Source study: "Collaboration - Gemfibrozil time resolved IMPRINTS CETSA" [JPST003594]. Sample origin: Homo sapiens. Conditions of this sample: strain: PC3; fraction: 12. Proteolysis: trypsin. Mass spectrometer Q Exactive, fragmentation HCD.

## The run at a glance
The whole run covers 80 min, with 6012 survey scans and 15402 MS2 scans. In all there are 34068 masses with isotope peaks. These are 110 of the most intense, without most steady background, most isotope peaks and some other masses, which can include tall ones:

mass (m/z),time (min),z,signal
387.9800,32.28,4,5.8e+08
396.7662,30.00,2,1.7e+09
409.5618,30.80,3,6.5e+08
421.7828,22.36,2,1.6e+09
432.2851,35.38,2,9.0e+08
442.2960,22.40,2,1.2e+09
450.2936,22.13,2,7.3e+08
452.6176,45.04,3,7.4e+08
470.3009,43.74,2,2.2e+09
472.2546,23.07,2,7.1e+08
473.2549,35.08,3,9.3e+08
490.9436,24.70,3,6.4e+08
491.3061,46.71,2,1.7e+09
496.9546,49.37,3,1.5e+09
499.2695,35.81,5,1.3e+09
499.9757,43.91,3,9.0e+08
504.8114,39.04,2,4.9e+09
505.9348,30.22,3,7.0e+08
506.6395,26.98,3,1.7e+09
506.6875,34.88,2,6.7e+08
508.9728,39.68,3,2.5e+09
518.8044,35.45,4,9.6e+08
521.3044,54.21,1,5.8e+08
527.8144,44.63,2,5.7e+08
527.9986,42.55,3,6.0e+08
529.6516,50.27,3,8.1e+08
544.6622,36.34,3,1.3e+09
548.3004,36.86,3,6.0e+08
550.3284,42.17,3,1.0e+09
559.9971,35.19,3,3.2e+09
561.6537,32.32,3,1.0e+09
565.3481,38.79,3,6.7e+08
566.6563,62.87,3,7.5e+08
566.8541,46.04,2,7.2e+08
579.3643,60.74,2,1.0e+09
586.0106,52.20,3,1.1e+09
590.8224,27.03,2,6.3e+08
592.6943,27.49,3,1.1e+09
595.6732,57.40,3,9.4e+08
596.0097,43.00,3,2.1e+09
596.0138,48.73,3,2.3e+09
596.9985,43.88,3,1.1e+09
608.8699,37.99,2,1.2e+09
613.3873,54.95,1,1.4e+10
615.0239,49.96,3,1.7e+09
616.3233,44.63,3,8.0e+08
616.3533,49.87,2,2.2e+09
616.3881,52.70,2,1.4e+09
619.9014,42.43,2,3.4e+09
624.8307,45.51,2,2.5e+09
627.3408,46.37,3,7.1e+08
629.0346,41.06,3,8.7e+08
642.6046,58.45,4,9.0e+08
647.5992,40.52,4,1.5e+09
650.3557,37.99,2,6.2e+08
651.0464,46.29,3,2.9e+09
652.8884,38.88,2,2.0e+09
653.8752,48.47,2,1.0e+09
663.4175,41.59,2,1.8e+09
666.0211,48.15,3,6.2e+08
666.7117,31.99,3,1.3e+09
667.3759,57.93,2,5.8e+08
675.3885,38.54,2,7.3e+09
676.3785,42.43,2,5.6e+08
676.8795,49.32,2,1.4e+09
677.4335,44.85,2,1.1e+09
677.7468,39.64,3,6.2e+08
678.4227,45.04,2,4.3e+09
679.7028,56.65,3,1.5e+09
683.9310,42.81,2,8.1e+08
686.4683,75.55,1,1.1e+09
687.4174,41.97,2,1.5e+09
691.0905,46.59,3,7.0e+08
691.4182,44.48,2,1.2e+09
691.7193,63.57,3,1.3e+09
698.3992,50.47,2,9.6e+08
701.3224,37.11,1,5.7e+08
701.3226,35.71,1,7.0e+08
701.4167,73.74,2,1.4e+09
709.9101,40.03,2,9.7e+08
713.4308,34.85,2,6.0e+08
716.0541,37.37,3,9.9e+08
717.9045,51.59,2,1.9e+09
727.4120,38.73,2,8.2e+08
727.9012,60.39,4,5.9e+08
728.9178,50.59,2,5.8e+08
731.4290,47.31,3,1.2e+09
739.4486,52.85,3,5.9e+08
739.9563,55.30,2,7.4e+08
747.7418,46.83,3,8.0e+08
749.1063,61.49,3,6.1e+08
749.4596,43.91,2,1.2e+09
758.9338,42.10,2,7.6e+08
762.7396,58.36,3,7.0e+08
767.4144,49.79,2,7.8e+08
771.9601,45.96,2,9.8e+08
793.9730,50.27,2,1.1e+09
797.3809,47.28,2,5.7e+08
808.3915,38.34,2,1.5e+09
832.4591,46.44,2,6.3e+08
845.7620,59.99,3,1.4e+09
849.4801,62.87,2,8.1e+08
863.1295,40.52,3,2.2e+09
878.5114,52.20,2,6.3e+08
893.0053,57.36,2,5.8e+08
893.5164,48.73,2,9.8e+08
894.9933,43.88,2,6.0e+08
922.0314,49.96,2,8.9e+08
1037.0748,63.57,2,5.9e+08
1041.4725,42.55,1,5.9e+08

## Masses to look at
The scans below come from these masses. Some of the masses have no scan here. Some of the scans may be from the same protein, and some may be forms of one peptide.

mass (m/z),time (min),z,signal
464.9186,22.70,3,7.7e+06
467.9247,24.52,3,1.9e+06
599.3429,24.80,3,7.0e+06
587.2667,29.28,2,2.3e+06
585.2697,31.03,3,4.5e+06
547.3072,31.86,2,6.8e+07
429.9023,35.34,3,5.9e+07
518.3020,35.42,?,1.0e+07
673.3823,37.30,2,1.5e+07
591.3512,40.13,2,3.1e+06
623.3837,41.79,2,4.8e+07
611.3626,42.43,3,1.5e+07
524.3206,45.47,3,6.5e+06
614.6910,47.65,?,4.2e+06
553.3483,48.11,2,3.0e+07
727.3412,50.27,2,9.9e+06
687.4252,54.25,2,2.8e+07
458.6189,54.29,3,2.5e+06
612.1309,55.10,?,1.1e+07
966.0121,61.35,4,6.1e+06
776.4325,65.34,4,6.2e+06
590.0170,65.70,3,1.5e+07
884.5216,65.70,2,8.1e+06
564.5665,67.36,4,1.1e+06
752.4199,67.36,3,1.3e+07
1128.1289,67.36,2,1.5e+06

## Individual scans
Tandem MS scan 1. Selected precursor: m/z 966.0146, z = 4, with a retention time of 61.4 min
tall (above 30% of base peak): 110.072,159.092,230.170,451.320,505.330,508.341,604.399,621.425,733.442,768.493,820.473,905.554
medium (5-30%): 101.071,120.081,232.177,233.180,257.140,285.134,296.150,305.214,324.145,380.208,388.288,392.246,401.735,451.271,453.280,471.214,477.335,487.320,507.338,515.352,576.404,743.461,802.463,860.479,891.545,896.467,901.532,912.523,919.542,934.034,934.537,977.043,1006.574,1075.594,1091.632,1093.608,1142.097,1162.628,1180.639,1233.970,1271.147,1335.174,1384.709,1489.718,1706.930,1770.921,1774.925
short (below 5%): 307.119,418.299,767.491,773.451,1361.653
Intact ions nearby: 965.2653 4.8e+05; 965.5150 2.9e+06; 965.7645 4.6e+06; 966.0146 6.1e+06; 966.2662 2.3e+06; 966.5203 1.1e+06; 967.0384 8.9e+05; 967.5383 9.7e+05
Proposed peptide: [TMTpro]-SLVESVSSSPNK[TMTpro]ESNEEEQVWHFLGK[TMTpro] selected as M+2 (99%)
Source protein: Inorganic pyrophosphatase 2, mitochondrial (PPA2, Q9H2U2)
Annotated peaks: 101.071: imm(Q); 110.072: imm(H); 120.081: imm(F); 159.092: imm(W); 257.140: int HF-CO; 285.134: int HF; 296.150: int WH-CO; 305.214: tag ion; 324.145: int WH; 392.246: b1; 451.320: y1; 453.280: y5²⁺; 471.214: int WHF; 477.335: a2; 487.320: b2-H2O; 505.330: b2; 508.341: y2; 576.404: a3; 604.399: b3; 621.425: y3; 733.442: b4; 768.493: y4; 773.451: int PNK[TMTpro]E; 802.463: b5-H2O; 820.473: b5; 860.479: int PNK[TMTpro]ES; 891.545: a6; 901.532: b6-H2O; 905.554: y5; 912.523: b12²⁺; 919.542: b6; 977.043: b13²⁺; 1006.574: b7; 1075.594: b8-H2O; 1091.632: y6; 1093.608: b8; 1142.097: b16²⁺; 1162.628: b9-H2O; 1180.639: b9; 1271.147: b18²⁺; 1335.174: b19²⁺; 1384.709: b20²⁺

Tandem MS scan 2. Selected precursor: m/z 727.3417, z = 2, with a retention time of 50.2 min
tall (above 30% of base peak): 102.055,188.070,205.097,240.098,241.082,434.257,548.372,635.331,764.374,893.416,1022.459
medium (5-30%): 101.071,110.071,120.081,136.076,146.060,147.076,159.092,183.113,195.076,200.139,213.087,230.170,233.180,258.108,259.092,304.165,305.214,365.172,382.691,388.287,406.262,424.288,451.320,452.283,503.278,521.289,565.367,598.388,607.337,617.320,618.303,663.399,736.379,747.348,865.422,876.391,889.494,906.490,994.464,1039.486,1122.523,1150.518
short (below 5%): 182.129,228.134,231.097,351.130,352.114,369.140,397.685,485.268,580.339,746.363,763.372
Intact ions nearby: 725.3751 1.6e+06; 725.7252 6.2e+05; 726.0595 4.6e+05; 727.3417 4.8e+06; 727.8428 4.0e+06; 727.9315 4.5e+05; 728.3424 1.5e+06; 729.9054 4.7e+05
Proposed peptide: [TMTpro]-ESNEEEQVW (99%)
Source protein: Inorganic pyrophosphatase 2, mitochondrial (PPA2, Q9H2U2)
Annotated peaks: 101.071: imm(Q); 102.055: imm(E); 159.092: imm(W); 200.139: int QV-CO; 205.097: y1; 228.134: int QV; 231.097: int EE-CO; 240.098: int EQ-H2O; 241.082: int EE-H2O; 258.108: int EQ; 259.092: int EE; 304.165: y2; 305.214: tag ion; 406.262: a1; 434.257: b1; 503.278: b2-H2O; 521.289: b2; 607.337: a3; 617.320: b3-H2O; 618.303: b3-NH3; 635.331: b3; 736.379: a4; 746.363: b4-H2O; 747.348: b4-NH3; 764.374: b4; 865.422: a5; 876.391: b5-NH3; 893.416: b5; 994.464: a6; 1022.459: b6; 1122.523: a7; 1150.518: b7

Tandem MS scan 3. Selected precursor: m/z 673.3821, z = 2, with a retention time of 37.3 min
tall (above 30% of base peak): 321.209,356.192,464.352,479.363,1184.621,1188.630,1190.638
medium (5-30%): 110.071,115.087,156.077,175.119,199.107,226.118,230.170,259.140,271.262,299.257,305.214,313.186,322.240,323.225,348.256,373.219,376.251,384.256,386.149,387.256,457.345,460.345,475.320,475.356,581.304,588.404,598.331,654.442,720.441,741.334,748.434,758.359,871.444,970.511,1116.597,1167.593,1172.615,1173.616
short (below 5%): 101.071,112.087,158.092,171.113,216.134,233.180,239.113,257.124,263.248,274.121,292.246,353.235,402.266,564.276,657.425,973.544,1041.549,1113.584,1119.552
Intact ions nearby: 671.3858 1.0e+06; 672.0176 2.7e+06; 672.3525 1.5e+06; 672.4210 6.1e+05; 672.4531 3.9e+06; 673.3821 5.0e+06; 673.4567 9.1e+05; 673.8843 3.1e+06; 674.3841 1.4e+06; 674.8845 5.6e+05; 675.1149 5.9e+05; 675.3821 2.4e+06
Proposed peptide: [TMTpro]-AVLC[Carbamidomethyl]PQPTR (99%)
Source protein: Ras-related C3 botulinum toxin substrate 2 (RAC2, P15153)
Annotated peaks: 101.071: imm(Q); 112.087: imm(R-NH3); 158.092: y1-NH3; 175.119: y1; 259.140: y2-NH3; 305.214: tag ion; 348.256: a1; 356.192: y3-NH3; 373.219: y3; 376.251: b1; 386.149: int C[Carbamidomethyl]PQ; 475.320: b2; 581.304: y5-NH3; 588.404: b3; 598.331: y5; 720.441: a4; 741.334: y6-NH3; 748.434: b4; 758.359: y6; 871.444: y7; 970.511: y8; 973.544: b6

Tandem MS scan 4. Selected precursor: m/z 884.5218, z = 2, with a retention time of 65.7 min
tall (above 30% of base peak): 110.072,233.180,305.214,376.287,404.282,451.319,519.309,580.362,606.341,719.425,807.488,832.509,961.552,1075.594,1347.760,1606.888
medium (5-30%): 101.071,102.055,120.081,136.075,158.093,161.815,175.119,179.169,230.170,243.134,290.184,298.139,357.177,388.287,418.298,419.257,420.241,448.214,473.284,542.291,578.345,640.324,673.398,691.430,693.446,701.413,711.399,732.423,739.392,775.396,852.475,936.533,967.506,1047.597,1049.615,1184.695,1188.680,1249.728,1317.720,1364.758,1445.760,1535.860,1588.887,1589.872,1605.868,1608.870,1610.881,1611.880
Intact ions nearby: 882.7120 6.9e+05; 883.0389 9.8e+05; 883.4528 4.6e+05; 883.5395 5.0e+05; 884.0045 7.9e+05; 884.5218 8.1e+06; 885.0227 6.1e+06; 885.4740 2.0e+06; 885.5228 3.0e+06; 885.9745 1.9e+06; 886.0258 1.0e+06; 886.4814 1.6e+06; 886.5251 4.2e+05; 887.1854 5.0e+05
Proposed peptide: [TMTpro]-VDSLLENLEK[TMTpro] (99%)
Source protein: Heterogeneous nuclear ribonucleoproteins C1/C2 (HNRNPC, P07910) (or a close relative)
Annotated peaks: 102.055: imm(E); 243.134: int LE; 305.214: tag ion; 357.177: int LEN; 376.287: a1; 404.282: b1; 451.319: y1; 519.309: b2; 578.345: a3; 580.362: y2; 606.341: b3; 691.430: a4; 693.446: y3; 701.413: b4-H2O; 719.425: b4; 807.488: y4; 832.509: b5; 936.533: y5; 961.552: b6; 1047.597: a7; 1049.615: y6; 1075.594: b7; 1188.680: b8; 1249.728: y8; 1317.720: b9; 1364.758: y9
Further peaks fit a co-eluting peptide: [TMTpro]-DYGVLLEGSGLALR, charge 2, m/z 884.00; its peaks: 175.119: y1; 640.324: b3; 673.398: y7; 739.392: b4; 852.475: b5; 1184.695: y12; 1347.760: y13

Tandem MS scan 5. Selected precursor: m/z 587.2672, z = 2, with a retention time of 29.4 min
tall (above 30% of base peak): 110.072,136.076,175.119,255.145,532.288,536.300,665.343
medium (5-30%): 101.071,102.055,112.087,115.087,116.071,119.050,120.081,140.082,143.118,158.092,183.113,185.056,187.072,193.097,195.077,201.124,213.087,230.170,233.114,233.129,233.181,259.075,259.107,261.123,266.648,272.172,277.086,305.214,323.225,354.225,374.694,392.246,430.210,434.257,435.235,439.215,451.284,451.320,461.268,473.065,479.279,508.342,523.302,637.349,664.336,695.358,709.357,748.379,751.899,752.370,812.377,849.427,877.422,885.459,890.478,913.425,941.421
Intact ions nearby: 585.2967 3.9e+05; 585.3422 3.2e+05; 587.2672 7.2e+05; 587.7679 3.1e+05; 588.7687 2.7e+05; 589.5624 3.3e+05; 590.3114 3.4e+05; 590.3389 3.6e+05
Proposed peptide: [TMTpro]-SSGEM[Oxidation]EVD (99%)
Source protein: Heat shock 70 kDa protein 4L (HSPA4L, O95757)
Annotated peaks: 102.055: imm(E); 233.114: y2; 305.214: tag ion; 392.246: b1; 451.284: a2; 461.268: b2-H2O; 479.279: b2; 536.300: b3; 637.349: a4; 665.343: b4; 748.379: b5-CH4SO; 812.377: b5; 877.422: b6-CH4SO; 913.425: a6; 941.421: b6

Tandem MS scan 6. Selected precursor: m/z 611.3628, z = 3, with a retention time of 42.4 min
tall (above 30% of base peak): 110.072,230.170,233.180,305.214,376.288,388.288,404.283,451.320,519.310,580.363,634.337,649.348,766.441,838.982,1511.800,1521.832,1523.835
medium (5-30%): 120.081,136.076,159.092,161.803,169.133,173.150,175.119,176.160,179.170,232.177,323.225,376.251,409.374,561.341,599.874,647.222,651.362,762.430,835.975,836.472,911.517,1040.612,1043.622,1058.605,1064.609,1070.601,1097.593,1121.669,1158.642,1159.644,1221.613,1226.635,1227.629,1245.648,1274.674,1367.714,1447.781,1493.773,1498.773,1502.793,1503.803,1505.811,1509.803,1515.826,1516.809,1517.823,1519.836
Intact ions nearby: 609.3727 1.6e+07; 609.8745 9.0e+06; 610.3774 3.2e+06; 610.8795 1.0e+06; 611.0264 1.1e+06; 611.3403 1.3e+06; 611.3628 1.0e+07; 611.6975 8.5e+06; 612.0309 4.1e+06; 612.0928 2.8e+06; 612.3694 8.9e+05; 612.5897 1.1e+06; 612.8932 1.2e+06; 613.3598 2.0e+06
Proposed peptide: [TMTpro]-VDDK[TMTpro]WEK[TMTpro] (99%)
Source protein: Vacuolar protein sorting-associated protein 35 (VPS35, Q96QK1)
Annotated peaks: 159.092: imm(W); 305.214: tag ion; 376.288: a1; 404.283: b1; 451.320: y1; 519.310: b2; 580.363: y2; 599.874: y4²⁺; 634.337: b3; 766.441: y3

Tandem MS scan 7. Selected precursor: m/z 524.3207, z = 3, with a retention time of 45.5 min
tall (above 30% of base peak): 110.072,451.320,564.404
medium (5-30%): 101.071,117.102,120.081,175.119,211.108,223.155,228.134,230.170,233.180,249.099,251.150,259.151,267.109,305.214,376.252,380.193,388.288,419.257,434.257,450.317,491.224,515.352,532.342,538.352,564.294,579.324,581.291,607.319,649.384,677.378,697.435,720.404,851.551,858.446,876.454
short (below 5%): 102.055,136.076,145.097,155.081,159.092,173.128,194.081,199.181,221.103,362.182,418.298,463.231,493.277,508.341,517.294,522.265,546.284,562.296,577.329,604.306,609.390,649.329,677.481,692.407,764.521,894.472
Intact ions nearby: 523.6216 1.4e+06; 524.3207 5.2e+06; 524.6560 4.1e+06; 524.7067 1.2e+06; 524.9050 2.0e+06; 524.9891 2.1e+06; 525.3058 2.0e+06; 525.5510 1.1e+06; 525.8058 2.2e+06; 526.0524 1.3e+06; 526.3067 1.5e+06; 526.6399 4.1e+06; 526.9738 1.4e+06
Proposed peptide: VQIEHISSLIK[TMTpro] (99%)
Source protein: 26S proteasome non-ATPase regulatory subunit 11 (PSMD11, O00231)
Annotated peaks: 101.071: imm(Q); 102.055: imm(E); 110.072: imm(H); 211.108: b2-NH3; 228.134: b2; 305.214: tag ion; 362.182: int IEH-H2O; 380.193: int IEH; 451.320: y1; 493.277: int IEHI; 564.404: y2; 579.324: a5; 607.319: b5; 692.407: a6; 720.404: b6; 764.521: y4; 851.551: y5; 876.454: b8-H2O; 894.472: b8

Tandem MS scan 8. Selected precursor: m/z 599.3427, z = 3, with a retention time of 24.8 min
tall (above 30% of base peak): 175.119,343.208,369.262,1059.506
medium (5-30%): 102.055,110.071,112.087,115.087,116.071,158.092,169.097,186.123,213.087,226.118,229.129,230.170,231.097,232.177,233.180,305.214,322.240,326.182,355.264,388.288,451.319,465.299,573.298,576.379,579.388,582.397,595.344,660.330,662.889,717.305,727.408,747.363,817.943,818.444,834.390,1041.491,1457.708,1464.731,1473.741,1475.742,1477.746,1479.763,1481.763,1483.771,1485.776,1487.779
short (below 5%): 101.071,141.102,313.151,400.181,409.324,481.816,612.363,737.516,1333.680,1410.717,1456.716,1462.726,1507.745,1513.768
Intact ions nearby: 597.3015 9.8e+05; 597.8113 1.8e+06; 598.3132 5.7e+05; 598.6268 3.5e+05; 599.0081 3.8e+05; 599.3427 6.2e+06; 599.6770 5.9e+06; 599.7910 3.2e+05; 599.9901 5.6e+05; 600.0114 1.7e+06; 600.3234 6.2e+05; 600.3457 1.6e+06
Proposed peptide: [TMTpro]-K[TMTpro]PQSSSTEPAR (99%)
Source protein: Hepatoma-derived growth factor-related protein 2 (HDGFL2, Q7Z4V5)
Annotated peaks: 101.071: imm(Q); 102.055: imm(E); 112.087: imm(R-NH3); 141.102: int PA-CO; 158.092: y1-NH3; 169.097: int PA; 175.119: y1; 213.087: int TE-H2O; 226.118: int PQ; 229.129: y2-NH3; 231.097: int TE; 305.214: tag ion; 313.151: int PQS; 326.182: y3-NH3; 343.208: y3; 369.262: b1²⁺; 400.181: int PQSS; 481.816: b3²⁺; 573.298: y5; 612.363: b6²⁺; 660.330: y6; 662.889: b7²⁺; 727.408: b8²⁺; 737.516: b1; 747.363: y7; 834.390: y8; 1041.491: y10-H2O; 1059.506: y10

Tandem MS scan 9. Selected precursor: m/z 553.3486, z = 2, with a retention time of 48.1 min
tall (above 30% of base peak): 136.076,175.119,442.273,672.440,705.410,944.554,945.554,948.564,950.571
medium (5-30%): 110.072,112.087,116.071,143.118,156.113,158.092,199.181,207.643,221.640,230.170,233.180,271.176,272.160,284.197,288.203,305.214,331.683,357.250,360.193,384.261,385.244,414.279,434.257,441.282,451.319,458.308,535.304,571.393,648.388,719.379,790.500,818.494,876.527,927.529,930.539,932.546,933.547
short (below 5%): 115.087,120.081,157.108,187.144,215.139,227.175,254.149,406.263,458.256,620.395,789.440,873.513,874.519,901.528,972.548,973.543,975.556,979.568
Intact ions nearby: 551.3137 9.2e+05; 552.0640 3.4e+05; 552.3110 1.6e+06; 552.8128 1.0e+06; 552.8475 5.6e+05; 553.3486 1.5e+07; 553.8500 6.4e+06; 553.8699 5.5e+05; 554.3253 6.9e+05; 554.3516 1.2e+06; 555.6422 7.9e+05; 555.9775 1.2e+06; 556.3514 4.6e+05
Proposed peptide: [TMTpro]-ETLGLLR (99%)
Source protein: Translation initiation factor eIF2B subunit beta (EIF2B2, P49770)
Annotated peaks: 112.087: imm(R-NH3); 157.108: y1-H2O; 158.092: y1-NH3; 175.119: y1; 254.149: int TLG-H2O; 271.176: y2-NH3; 272.160: int TLG; 284.197: int LGL; 288.203: y2; 305.214: tag ion; 384.261: y3-NH3; 385.244: int TLGL; 406.263: a1; 434.257: b1; 441.282: y4-NH3; 458.308: y4; 535.304: b2; 571.393: y5; 620.395: a3; 648.388: b3; 672.440: y6; 705.410: b4; 790.500: a5; 818.494: b5

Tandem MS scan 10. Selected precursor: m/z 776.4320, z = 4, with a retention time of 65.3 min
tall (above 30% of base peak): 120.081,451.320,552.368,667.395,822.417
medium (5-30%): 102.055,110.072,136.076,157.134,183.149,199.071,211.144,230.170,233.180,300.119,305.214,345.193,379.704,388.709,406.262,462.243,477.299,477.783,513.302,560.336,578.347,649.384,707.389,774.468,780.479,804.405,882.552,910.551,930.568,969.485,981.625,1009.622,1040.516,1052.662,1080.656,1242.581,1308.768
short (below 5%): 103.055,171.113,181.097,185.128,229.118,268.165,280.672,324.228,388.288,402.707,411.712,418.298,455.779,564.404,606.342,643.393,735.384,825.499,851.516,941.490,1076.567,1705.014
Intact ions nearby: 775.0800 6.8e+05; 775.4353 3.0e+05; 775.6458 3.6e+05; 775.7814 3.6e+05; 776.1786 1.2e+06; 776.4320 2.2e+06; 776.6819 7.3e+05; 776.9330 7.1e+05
Proposed peptide: no peptide assigned

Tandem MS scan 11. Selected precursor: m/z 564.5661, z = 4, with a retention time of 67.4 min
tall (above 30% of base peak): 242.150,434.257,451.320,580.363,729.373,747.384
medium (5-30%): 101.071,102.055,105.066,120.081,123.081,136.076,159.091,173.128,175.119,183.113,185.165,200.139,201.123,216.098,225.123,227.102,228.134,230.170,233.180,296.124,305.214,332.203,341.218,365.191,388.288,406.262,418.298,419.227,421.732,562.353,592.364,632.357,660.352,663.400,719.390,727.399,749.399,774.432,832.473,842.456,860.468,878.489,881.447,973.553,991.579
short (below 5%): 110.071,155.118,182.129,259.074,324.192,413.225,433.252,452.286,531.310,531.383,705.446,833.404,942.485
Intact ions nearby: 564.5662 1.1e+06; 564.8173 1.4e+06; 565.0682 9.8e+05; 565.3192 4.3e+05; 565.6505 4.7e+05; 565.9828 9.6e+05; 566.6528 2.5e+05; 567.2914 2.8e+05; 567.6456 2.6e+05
Proposed peptide: [TMTpro]-EPESILQVLSQM[Oxidation]EK[TMTpro] (99%)
Source protein: Aspartate aminotransferase, cytoplasmic (GOT1, P17174)
Annotated peaks: 101.071: imm(Q); 102.055: imm(E); 173.128: int SI-CO; 183.113: int SI-H2O; 200.139: int QV-CO; 201.123: int SI; 216.098: int SQ; 227.102: int PE; 228.134: int QV; 242.150: int LQ; 305.214: tag ion; 341.218: int LQV; 406.262: a1; 419.227: y4-H2O²⁺; 434.257: b1; 451.320: y1; 531.310: b2; 562.353: y2-H2O; 580.363: y2; 632.357: a3; 660.352: b3; 663.400: y3-CH4SO; 719.390: a4; 727.399: y3; 729.373: b4-H2O; 747.384: b4; 832.473: a5; 842.456: b5-H2O; 860.468: b5; 878.489: y5-CH4SO; 942.485: y5; 973.553: b6; 991.579: y6-CH4SO

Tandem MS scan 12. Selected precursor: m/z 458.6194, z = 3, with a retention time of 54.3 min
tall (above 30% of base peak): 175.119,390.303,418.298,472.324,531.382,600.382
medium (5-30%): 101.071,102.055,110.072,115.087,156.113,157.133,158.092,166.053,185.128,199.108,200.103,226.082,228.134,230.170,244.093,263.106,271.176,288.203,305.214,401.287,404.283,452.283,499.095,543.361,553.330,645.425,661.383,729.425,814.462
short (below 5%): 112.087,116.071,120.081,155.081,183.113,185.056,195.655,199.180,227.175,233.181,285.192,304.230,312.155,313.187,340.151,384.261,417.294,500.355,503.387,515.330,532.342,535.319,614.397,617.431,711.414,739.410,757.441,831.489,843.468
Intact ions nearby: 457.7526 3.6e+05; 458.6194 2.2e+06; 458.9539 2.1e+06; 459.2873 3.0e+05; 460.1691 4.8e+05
Proposed peptide: [TMTpro]-IINEGAAILR (99%)
Source protein: Serine/threonine-protein phosphatase 2B catalytic subunit beta isoform (PPP3CB, P16298)
Annotated peaks: 102.055: imm(E); 112.087: imm(R-NH3); 157.133: int AI-CO; 158.092: y1-NH3; 175.119: y1; 185.128: int AI; 199.180: int IL-CO; 200.103: int GAA; 226.082: int NE-H2O; 227.175: int IL; 228.134: int IN; 244.093: int NE; 271.176: y2-NH3; 288.203: y2; 305.214: tag ion; 313.187: int GAAI; 384.261: y3-NH3; 390.303: a1; 401.287: y3; 418.298: b1; 472.324: y4; 503.387: a2; 531.382: b2; 543.361: y5; 600.382: y6; 617.431: a3; 645.425: b3; 711.414: y7-H2O; 729.425: y7; 757.441: b4-NH3; 814.462: b5-NH3; 831.489: b5; 843.468: y8

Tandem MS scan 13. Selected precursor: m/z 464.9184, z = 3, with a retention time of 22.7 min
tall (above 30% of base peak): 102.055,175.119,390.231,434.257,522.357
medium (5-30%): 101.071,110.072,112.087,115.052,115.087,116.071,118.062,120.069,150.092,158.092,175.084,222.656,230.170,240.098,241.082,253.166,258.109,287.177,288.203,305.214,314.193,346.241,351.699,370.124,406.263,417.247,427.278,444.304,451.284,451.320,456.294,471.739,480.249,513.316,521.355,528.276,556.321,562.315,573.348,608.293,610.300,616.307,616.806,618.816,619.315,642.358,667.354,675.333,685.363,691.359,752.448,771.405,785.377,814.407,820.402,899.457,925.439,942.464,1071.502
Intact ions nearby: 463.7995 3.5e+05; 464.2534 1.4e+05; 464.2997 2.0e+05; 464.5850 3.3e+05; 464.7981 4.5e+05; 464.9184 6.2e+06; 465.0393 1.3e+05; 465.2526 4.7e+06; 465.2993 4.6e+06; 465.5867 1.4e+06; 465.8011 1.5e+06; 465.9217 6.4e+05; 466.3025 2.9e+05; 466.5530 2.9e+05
Proposed peptide: [TMTpro]-EQEEELRR (99%)
Source protein: Hepatoma-derived growth factor-related protein 2 (HDGFL2, Q7Z4V5)
Annotated peaks: 101.071: imm(Q); 102.055: imm(E); 112.087: imm(R-NH3); 158.092: y1-NH3; 175.119: y1; 222.656: y3²⁺; 287.177: y4²⁺; 305.214: tag ion; 314.193: y2-NH3; 351.699: y5²⁺; 406.263: a1; 427.278: y3-NH3; 434.257: b1; 444.304: y3; 471.739: y7-NH3²⁺; 480.249: y7²⁺; 528.276: int EELR; 556.321: y4-NH3; 562.315: b2; 573.348: y4; 685.363: y5-NH3; 691.359: b3; 814.407: y6-NH3; 820.402: b4; 942.464: y7-NH3

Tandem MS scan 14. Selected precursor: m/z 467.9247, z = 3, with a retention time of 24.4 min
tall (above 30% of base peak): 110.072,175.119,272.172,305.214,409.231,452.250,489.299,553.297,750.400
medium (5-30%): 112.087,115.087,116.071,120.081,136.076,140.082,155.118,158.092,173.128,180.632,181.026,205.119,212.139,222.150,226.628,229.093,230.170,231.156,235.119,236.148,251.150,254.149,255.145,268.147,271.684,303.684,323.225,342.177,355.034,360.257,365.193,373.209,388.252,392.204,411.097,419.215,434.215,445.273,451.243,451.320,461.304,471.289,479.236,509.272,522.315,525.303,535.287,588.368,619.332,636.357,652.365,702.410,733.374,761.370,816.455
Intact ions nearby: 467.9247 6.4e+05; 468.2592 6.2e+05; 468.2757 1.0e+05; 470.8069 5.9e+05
Proposed peptide: [TMTpro]-M[Oxidation]TVNNLHPR (99%)
Source protein: Polymerase delta-interacting protein 3 (POLDIP3, Q9BY77)
Annotated peaks: 110.072: imm(H); 112.087: imm(R-NH3); 158.092: y1-NH3; 175.119: y1; 205.119: y3²⁺; 229.093: int NN; 235.119: int HP; 251.150: int LH; 255.145: y2-NH3; 272.172: y2; 305.214: tag ion; 342.177: int NNL; 365.193: int NLH; 392.204: y3-NH3; 409.231: y3; 452.250: b1; 479.236: int NNLH; 489.299: b2-CH4SO; 522.315: y4; 525.303: a2; 535.287: b2-H2O; 553.297: b2; 588.368: b3-CH4SO; 619.332: y5-NH3; 636.357: y5; 652.365: b3; 702.410: b4-CH4SO; 733.374: y6-NH3; 750.400: y6; 816.455: b5-CH4SO

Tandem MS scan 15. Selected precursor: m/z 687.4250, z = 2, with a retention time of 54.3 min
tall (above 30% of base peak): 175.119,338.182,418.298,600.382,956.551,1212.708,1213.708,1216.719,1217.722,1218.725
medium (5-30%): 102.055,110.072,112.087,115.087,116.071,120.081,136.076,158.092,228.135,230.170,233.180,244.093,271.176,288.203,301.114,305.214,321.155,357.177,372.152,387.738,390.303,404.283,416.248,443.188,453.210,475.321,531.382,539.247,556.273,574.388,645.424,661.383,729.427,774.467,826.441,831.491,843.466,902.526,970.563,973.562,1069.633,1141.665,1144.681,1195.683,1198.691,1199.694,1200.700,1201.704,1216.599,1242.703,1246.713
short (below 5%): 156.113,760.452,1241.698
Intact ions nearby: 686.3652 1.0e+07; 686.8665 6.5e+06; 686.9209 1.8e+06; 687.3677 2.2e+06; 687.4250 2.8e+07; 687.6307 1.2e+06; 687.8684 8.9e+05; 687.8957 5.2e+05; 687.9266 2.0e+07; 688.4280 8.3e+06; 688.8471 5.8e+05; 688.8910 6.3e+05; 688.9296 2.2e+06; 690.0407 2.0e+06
The same neutral mass as scan 12, in a different charge state and at about the same time. The peaks in common include scan 12's b2, b3, b5, y1, y2, y6, y7 and y8.
Proposed peptide: [TMTpro]-IINEGAAILR (99%)
Source protein: Serine/threonine-protein phosphatase 2B catalytic subunit beta isoform (PPP3CB, P16298)
Annotated peaks: 102.055: imm(E); 112.087: imm(R-NH3); 158.092: y1-NH3; 175.119: y1; 271.176: y2-NH3; 288.203: y2; 301.114: int NEG; 305.214: tag ion; 357.177: int INE; 372.152: int NEGA; 390.303: a1; 418.298: b1; 531.382: b2; 600.382: y6; 645.424: b3; 729.427: y7; 774.467: b4; 826.441: y8-NH3; 831.491: b5; 843.466: y8; 902.526: b6; 956.551: y9; 973.562: b7

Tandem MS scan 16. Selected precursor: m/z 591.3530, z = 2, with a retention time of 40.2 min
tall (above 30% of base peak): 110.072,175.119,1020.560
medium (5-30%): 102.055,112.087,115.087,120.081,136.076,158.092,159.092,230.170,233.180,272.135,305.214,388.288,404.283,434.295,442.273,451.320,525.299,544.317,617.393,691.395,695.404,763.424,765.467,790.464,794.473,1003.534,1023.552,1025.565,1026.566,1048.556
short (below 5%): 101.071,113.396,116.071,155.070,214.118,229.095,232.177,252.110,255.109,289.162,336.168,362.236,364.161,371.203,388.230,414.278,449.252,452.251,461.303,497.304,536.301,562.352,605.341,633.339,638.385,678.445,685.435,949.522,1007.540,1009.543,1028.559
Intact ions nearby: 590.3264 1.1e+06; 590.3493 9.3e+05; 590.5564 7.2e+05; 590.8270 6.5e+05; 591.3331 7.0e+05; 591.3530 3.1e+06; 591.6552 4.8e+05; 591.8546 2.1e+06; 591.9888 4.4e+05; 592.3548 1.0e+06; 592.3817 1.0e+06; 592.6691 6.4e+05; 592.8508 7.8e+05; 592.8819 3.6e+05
Proposed peptide: [TMTpro]-GYIGVVNR (99%)
Source protein: Dynamin-2 (DNM2, P50570) (or a close relative)
Annotated peaks: 112.087: imm(R-NH3); 136.076: imm(Y); 158.092: y1-NH3; 175.119: y1; 272.135: y2-NH3; 289.162: y2; 305.214: tag ion; 362.236: b1; 371.203: y3-NH3; 388.230: y3; 497.304: a2; 525.299: b2; 544.317: y5; 638.385: b3; 695.404: b4; 794.473: b5

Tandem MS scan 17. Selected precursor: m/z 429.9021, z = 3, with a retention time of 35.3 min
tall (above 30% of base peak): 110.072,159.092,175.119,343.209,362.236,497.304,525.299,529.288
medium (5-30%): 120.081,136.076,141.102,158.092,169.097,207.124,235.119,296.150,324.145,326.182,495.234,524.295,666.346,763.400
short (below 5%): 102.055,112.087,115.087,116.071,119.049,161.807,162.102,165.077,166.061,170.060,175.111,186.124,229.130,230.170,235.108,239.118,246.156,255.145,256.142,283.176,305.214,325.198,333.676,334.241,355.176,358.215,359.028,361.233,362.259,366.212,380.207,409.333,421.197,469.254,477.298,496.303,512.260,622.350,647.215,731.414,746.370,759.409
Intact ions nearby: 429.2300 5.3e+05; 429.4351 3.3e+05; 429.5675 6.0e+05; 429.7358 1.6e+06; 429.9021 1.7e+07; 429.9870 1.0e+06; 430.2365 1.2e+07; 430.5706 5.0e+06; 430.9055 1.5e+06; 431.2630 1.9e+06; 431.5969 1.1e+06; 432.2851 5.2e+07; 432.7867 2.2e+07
Proposed peptide: [TMTpro]-GYPHWPAR (99%)
Source protein: Hepatoma-derived growth factor-related protein 2 (HDGFL2, Q7Z4V5) (or a close relative)
Annotated peaks: 110.072: imm(H); 112.087: imm(R-NH3); 136.076: imm(Y); 141.102: int PA-CO; 158.092: y1-NH3; 159.092: imm(W); 169.097: int PA; 175.119: y1; 207.124: int PH-CO; 229.130: y2-NH3; 235.119: int PH; 246.156: y2; 296.150: int HW-CO; 305.214: tag ion; 324.145: int HW; 325.198: y3-H2O; 326.182: y3-NH3; 333.676: y5²⁺; 334.241: a1; 343.209: y3; 355.176: int WPA; 362.236: b1; 380.207: b4²⁺; 421.197: int PHW; 497.304: a2; 512.260: y4-NH3; 525.299: b2; 529.288: y4; 622.350: b3; 666.346: y5; 731.414: a4; 746.370: y6-NH3; 759.409: b4; 763.400: y6

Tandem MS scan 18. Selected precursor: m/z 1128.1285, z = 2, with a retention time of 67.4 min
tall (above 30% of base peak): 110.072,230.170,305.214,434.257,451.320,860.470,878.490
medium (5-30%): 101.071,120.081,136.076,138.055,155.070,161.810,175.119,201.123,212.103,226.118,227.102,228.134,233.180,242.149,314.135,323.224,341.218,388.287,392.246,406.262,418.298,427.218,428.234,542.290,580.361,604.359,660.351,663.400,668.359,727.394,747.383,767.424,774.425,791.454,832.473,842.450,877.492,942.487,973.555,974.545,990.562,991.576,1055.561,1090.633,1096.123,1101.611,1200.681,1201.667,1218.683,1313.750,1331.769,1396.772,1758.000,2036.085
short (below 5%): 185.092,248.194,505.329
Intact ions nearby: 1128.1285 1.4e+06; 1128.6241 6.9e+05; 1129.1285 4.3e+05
The same neutral mass as scan 11, in a different charge state and at about the same time. Recurring here: that scan's b3, b4, b5, b6, y1, y2, y3 and y5.
Proposed peptide: [TMTpro]-EPESILQVLSQM[Oxidation]EK[TMTpro] (99%)
Source protein: Aspartate aminotransferase, cytoplasmic (GOT1, P17174)
Annotated peaks: 101.071: imm(Q); 201.123: int SI; 227.102: int PE; 228.134: int QV; 242.149: int LQ; 305.214: tag ion; 314.135: int PES; 341.218: int LQV; 406.262: a1; 427.218: int PESI; 434.257: b1; 451.320: y1; 580.361: y2; 660.351: b3; 663.400: y3-CH4SO; 668.359: int PESILQ; 727.394: y3; 747.383: b4; 791.454: y4-CH4SO; 832.473: a5; 842.450: b5-H2O; 860.470: b5; 878.490: y5-CH4SO; 942.487: y5; 973.555: b6; 991.576: y6-CH4SO; 1055.561: y6; 1090.633: y7-CH4SO; 1096.123: prec-CH4SO²⁺; 1101.611: b7; 1200.681: b8; 1313.750: b9; 1758.000: y13-CH4SO

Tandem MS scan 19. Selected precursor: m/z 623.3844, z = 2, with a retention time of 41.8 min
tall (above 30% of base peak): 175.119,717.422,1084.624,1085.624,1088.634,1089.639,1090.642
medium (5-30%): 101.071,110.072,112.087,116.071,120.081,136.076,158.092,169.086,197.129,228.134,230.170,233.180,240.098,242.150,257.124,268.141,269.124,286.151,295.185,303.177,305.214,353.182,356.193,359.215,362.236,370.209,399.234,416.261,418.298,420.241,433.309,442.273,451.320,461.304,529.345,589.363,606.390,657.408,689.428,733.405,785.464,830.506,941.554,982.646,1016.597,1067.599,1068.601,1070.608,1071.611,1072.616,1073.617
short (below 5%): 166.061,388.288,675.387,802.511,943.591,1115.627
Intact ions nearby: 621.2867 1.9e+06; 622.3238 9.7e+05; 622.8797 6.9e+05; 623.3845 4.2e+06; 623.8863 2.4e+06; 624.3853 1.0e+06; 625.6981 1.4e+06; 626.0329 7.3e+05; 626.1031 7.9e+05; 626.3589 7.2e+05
Proposed peptide: [TMTpro]-GVQQLIQR (99%)
Source protein: Xaa-Pro aminopeptidase 3 (XPNPEP3, Q9NQH7)
Annotated peaks: 101.071: imm(Q); 112.087: imm(R-NH3); 158.092: y1-NH3; 175.119: y1; 286.151: y2-NH3; 303.177: y2; 305.214: tag ion; 356.193: int VQQ; 362.236: b1; 370.209: int QQL; 399.234: y3-NH3; 416.261: y3; 433.309: a2; 461.304: b2; 529.345: y4; 589.363: b3; 657.408: y5; 689.428: a4; 717.422: b4; 785.464: y6; 802.511: a5; 830.506: b5; 943.591: b6

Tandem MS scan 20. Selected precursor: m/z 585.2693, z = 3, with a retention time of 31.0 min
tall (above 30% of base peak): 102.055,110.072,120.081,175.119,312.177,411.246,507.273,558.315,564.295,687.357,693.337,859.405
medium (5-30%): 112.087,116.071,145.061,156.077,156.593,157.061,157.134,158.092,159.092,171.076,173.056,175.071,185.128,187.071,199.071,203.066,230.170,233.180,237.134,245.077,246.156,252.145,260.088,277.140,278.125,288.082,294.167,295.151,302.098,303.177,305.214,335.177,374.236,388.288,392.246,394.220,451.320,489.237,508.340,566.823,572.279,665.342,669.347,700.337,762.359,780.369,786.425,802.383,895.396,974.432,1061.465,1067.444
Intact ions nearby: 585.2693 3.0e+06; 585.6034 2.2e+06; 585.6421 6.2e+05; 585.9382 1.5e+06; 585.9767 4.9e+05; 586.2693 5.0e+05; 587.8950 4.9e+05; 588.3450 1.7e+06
Proposed peptide: [TMTpro]-SDGESDGDEFVHR (99%)
Source protein: WW domain-binding protein 11 (WBP11, Q9Y2W2)
Annotated peaks: 102.055: imm(E); 110.072: imm(H); 112.087: imm(R-NH3); 120.081: imm(F); 145.061: int DG-CO; 156.593: y2²⁺; 158.092: y1-NH3; 173.056: int DG; 175.071: int SD-CO; 175.119: y1; 187.071: int GE; 203.066: int SD; 237.134: int VH; 245.077: int DE; 260.088: int SDG; 288.082: int DGD; 294.167: y2-H2O; 295.151: y2-NH3; 302.098: int DGE; 305.214: tag ion; 312.177: y2; 335.177: y5-H2O²⁺; 392.246: b1; 394.220: y3-NH3; 411.246: y3; 507.273: b2; 558.315: y4; 564.295: b3; 665.342: a4; 669.347: y5-H2O; 687.357: y5; 693.337: b4; 762.359: b5-H2O; 780.369: b5; 802.383: y6; 859.405: y7; 895.396: b6; 974.432: y8; 1061.465: y9; 1067.444: b8

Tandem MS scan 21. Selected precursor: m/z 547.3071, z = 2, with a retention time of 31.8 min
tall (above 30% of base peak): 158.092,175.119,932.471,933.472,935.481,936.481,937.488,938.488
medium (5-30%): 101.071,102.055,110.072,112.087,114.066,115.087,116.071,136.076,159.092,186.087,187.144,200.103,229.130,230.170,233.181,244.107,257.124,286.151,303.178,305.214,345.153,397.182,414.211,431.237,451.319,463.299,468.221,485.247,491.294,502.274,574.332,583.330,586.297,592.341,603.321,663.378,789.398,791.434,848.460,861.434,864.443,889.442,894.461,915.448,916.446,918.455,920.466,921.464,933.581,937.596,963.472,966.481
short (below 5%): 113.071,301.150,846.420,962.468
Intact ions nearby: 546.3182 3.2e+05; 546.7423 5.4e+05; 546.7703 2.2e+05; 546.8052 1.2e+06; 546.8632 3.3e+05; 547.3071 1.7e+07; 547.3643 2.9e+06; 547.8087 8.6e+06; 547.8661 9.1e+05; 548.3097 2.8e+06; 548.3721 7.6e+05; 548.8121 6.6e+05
Proposed peptide: [TMTpro]-WTAQGAR (85%)
Annotated peaks: 101.071: imm(Q); 112.087: imm(R-NH3); 158.092: y1-NH3; 159.092: imm(W); 175.119: y1; 229.130: y2-NH3; 257.124: int AQG; 286.151: y3-NH3; 301.150: int TAQ; 303.178: y3; 305.214: tag ion; 414.211: y4-NH3; 431.237: y4; 463.299: a1; 485.247: y5-NH3; 491.294: b1; 502.274: y5; 574.332: b2-H2O; 586.297: y6-NH3; 592.341: b2; 603.321: y6; 663.378: b3; 791.434: b4; 848.460: b5

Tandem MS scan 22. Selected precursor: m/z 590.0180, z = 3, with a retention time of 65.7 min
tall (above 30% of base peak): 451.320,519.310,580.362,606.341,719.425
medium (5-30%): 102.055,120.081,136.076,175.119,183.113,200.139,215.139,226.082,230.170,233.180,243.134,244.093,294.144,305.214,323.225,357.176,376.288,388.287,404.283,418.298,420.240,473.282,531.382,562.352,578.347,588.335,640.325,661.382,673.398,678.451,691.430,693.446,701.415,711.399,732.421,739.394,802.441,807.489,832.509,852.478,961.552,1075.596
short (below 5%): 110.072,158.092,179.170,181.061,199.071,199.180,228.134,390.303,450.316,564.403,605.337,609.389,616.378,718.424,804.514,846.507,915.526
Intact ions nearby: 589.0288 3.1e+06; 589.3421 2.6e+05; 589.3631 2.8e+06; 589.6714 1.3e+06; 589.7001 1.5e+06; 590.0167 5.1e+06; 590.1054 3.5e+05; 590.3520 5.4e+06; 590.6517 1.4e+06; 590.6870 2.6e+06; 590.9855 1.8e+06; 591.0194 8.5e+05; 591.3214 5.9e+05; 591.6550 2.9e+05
Same neutral mass as scan 4, in a different charge state and at about the same time. The peaks in common include scan 4's b4, b5, b6, b7, y1, y2, y3 and y4.
Proposed peptide: [TMTpro]-VDSLLENLEK[TMTpro] (99%)
Source protein: Heterogeneous nuclear ribonucleoproteins C1/C2 (HNRNPC, P07910) (or a close relative)
Annotated peaks: 102.055: imm(E); 200.139: int NL-CO; 215.139: int LE-CO; 226.082: int EN-H2O; 228.134: int NL; 243.134: int LE; 244.093: int EN; 305.214: tag ion; 357.176: int LEN; 376.288: a1; 404.283: b1; 451.320: y1; 519.310: b2; 562.352: y2-H2O; 578.347: a3; 580.362: y2; 588.335: b3-H2O; 606.341: b3; 691.430: a4; 693.446: y3; 701.415: b4-H2O; 719.425: b4; 804.514: a5; 807.489: y4; 832.509: b5; 961.552: b6; 1075.596: b7
Further peaks fit a co-eluting peptide: [TMTpro]-DYGVLLEGSGLALR, charge 3, m/z 589.67; its peaks: 175.119: y1; 616.378: y6; 640.325: b3; 673.398: y7; 739.394: b4; 802.441: y8; 852.478: b5; 915.526: y9

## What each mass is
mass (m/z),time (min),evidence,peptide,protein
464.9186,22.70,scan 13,[TMTpro]-EQEEELRR,HDGFL2
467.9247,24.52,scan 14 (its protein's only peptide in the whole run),[TMTpro]-M[Oxidation]TVNNLHPR,POLDIP3 (rests on one peptide)
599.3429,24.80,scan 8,[TMTpro]-K[TMTpro]PQSSSTEPAR,HDGFL2
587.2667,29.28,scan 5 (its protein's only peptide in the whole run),[TMTpro]-SSGEM[Oxidation]EVD,HSPA4L (rests on one peptide)
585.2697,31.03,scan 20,[TMTpro]-SDGESDGDEFVHR,WBP11
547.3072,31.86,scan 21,[TMTpro]-WTAQGAR,-
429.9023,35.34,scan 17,[TMTpro]-GYPHWPAR,HDGFL2 (or a close relative)
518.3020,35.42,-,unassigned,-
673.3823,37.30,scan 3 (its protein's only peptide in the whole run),[TMTpro]-AVLC[Carbamidomethyl]PQPTR,RAC2 (rests on one peptide)
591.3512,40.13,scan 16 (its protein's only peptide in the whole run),[TMTpro]-GYIGVVNR,DNM2 (or a close relative) (rests on one peptide)
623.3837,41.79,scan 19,[TMTpro]-GVQQLIQR,XPNPEP3
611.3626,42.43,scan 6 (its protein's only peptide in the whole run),[TMTpro]-VDDK[TMTpro]WEK[TMTpro],VPS35 (rests on one peptide)
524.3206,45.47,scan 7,VQIEHISSLIK[TMTpro],PSMD11
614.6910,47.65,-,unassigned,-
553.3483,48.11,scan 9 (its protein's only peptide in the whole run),[TMTpro]-ETLGLLR,EIF2B2 (rests on one peptide)
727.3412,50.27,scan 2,[TMTpro]-ESNEEEQVW,PPA2
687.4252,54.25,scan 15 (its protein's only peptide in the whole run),[TMTpro]-IINEGAAILR,PPP3CB (rests on one peptide)
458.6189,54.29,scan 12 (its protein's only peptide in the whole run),[TMTpro]-IINEGAAILR,PPP3CB (rests on one peptide)
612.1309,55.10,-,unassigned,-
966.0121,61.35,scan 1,[TMTpro]-SLVESVSSSPNK[TMTpro]ESNEEEQVWHFLGK[TMTpro] selected as M+2,PPA2
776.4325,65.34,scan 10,unassigned,-
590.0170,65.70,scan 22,[TMTpro]-VDSLLENLEK[TMTpro],HNRNPC (or a close relative)
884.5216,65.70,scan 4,[TMTpro]-VDSLLENLEK[TMTpro],HNRNPC (or a close relative)
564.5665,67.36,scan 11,[TMTpro]-EPESILQVLSQM[Oxidation]EK[TMTpro],GOT1
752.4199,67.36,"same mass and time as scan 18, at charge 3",[TMTpro]-EPESILQVLSQM[Oxidation]EK[TMTpro],GOT1
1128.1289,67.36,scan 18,[TMTpro]-EPESILQVLSQM[Oxidation]EK[TMTpro],GOT1

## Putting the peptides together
- Scans 1 and 2: 2 peptides of Inorganic pyrophosphatase 2, mitochondrial (PPA2, Q9H2U2). These scans cover residues 309-334 of its 334 residues.
- Scans 8, 13 and 17: 3 peptides of Hepatoma-derived growth factor-related protein 2 (HDGFL2, Q7Z4V5). These scans cover residues 17-24, 334-341 and 415-425 of its 671 residues. 1 of the peptides could also come from a close relative.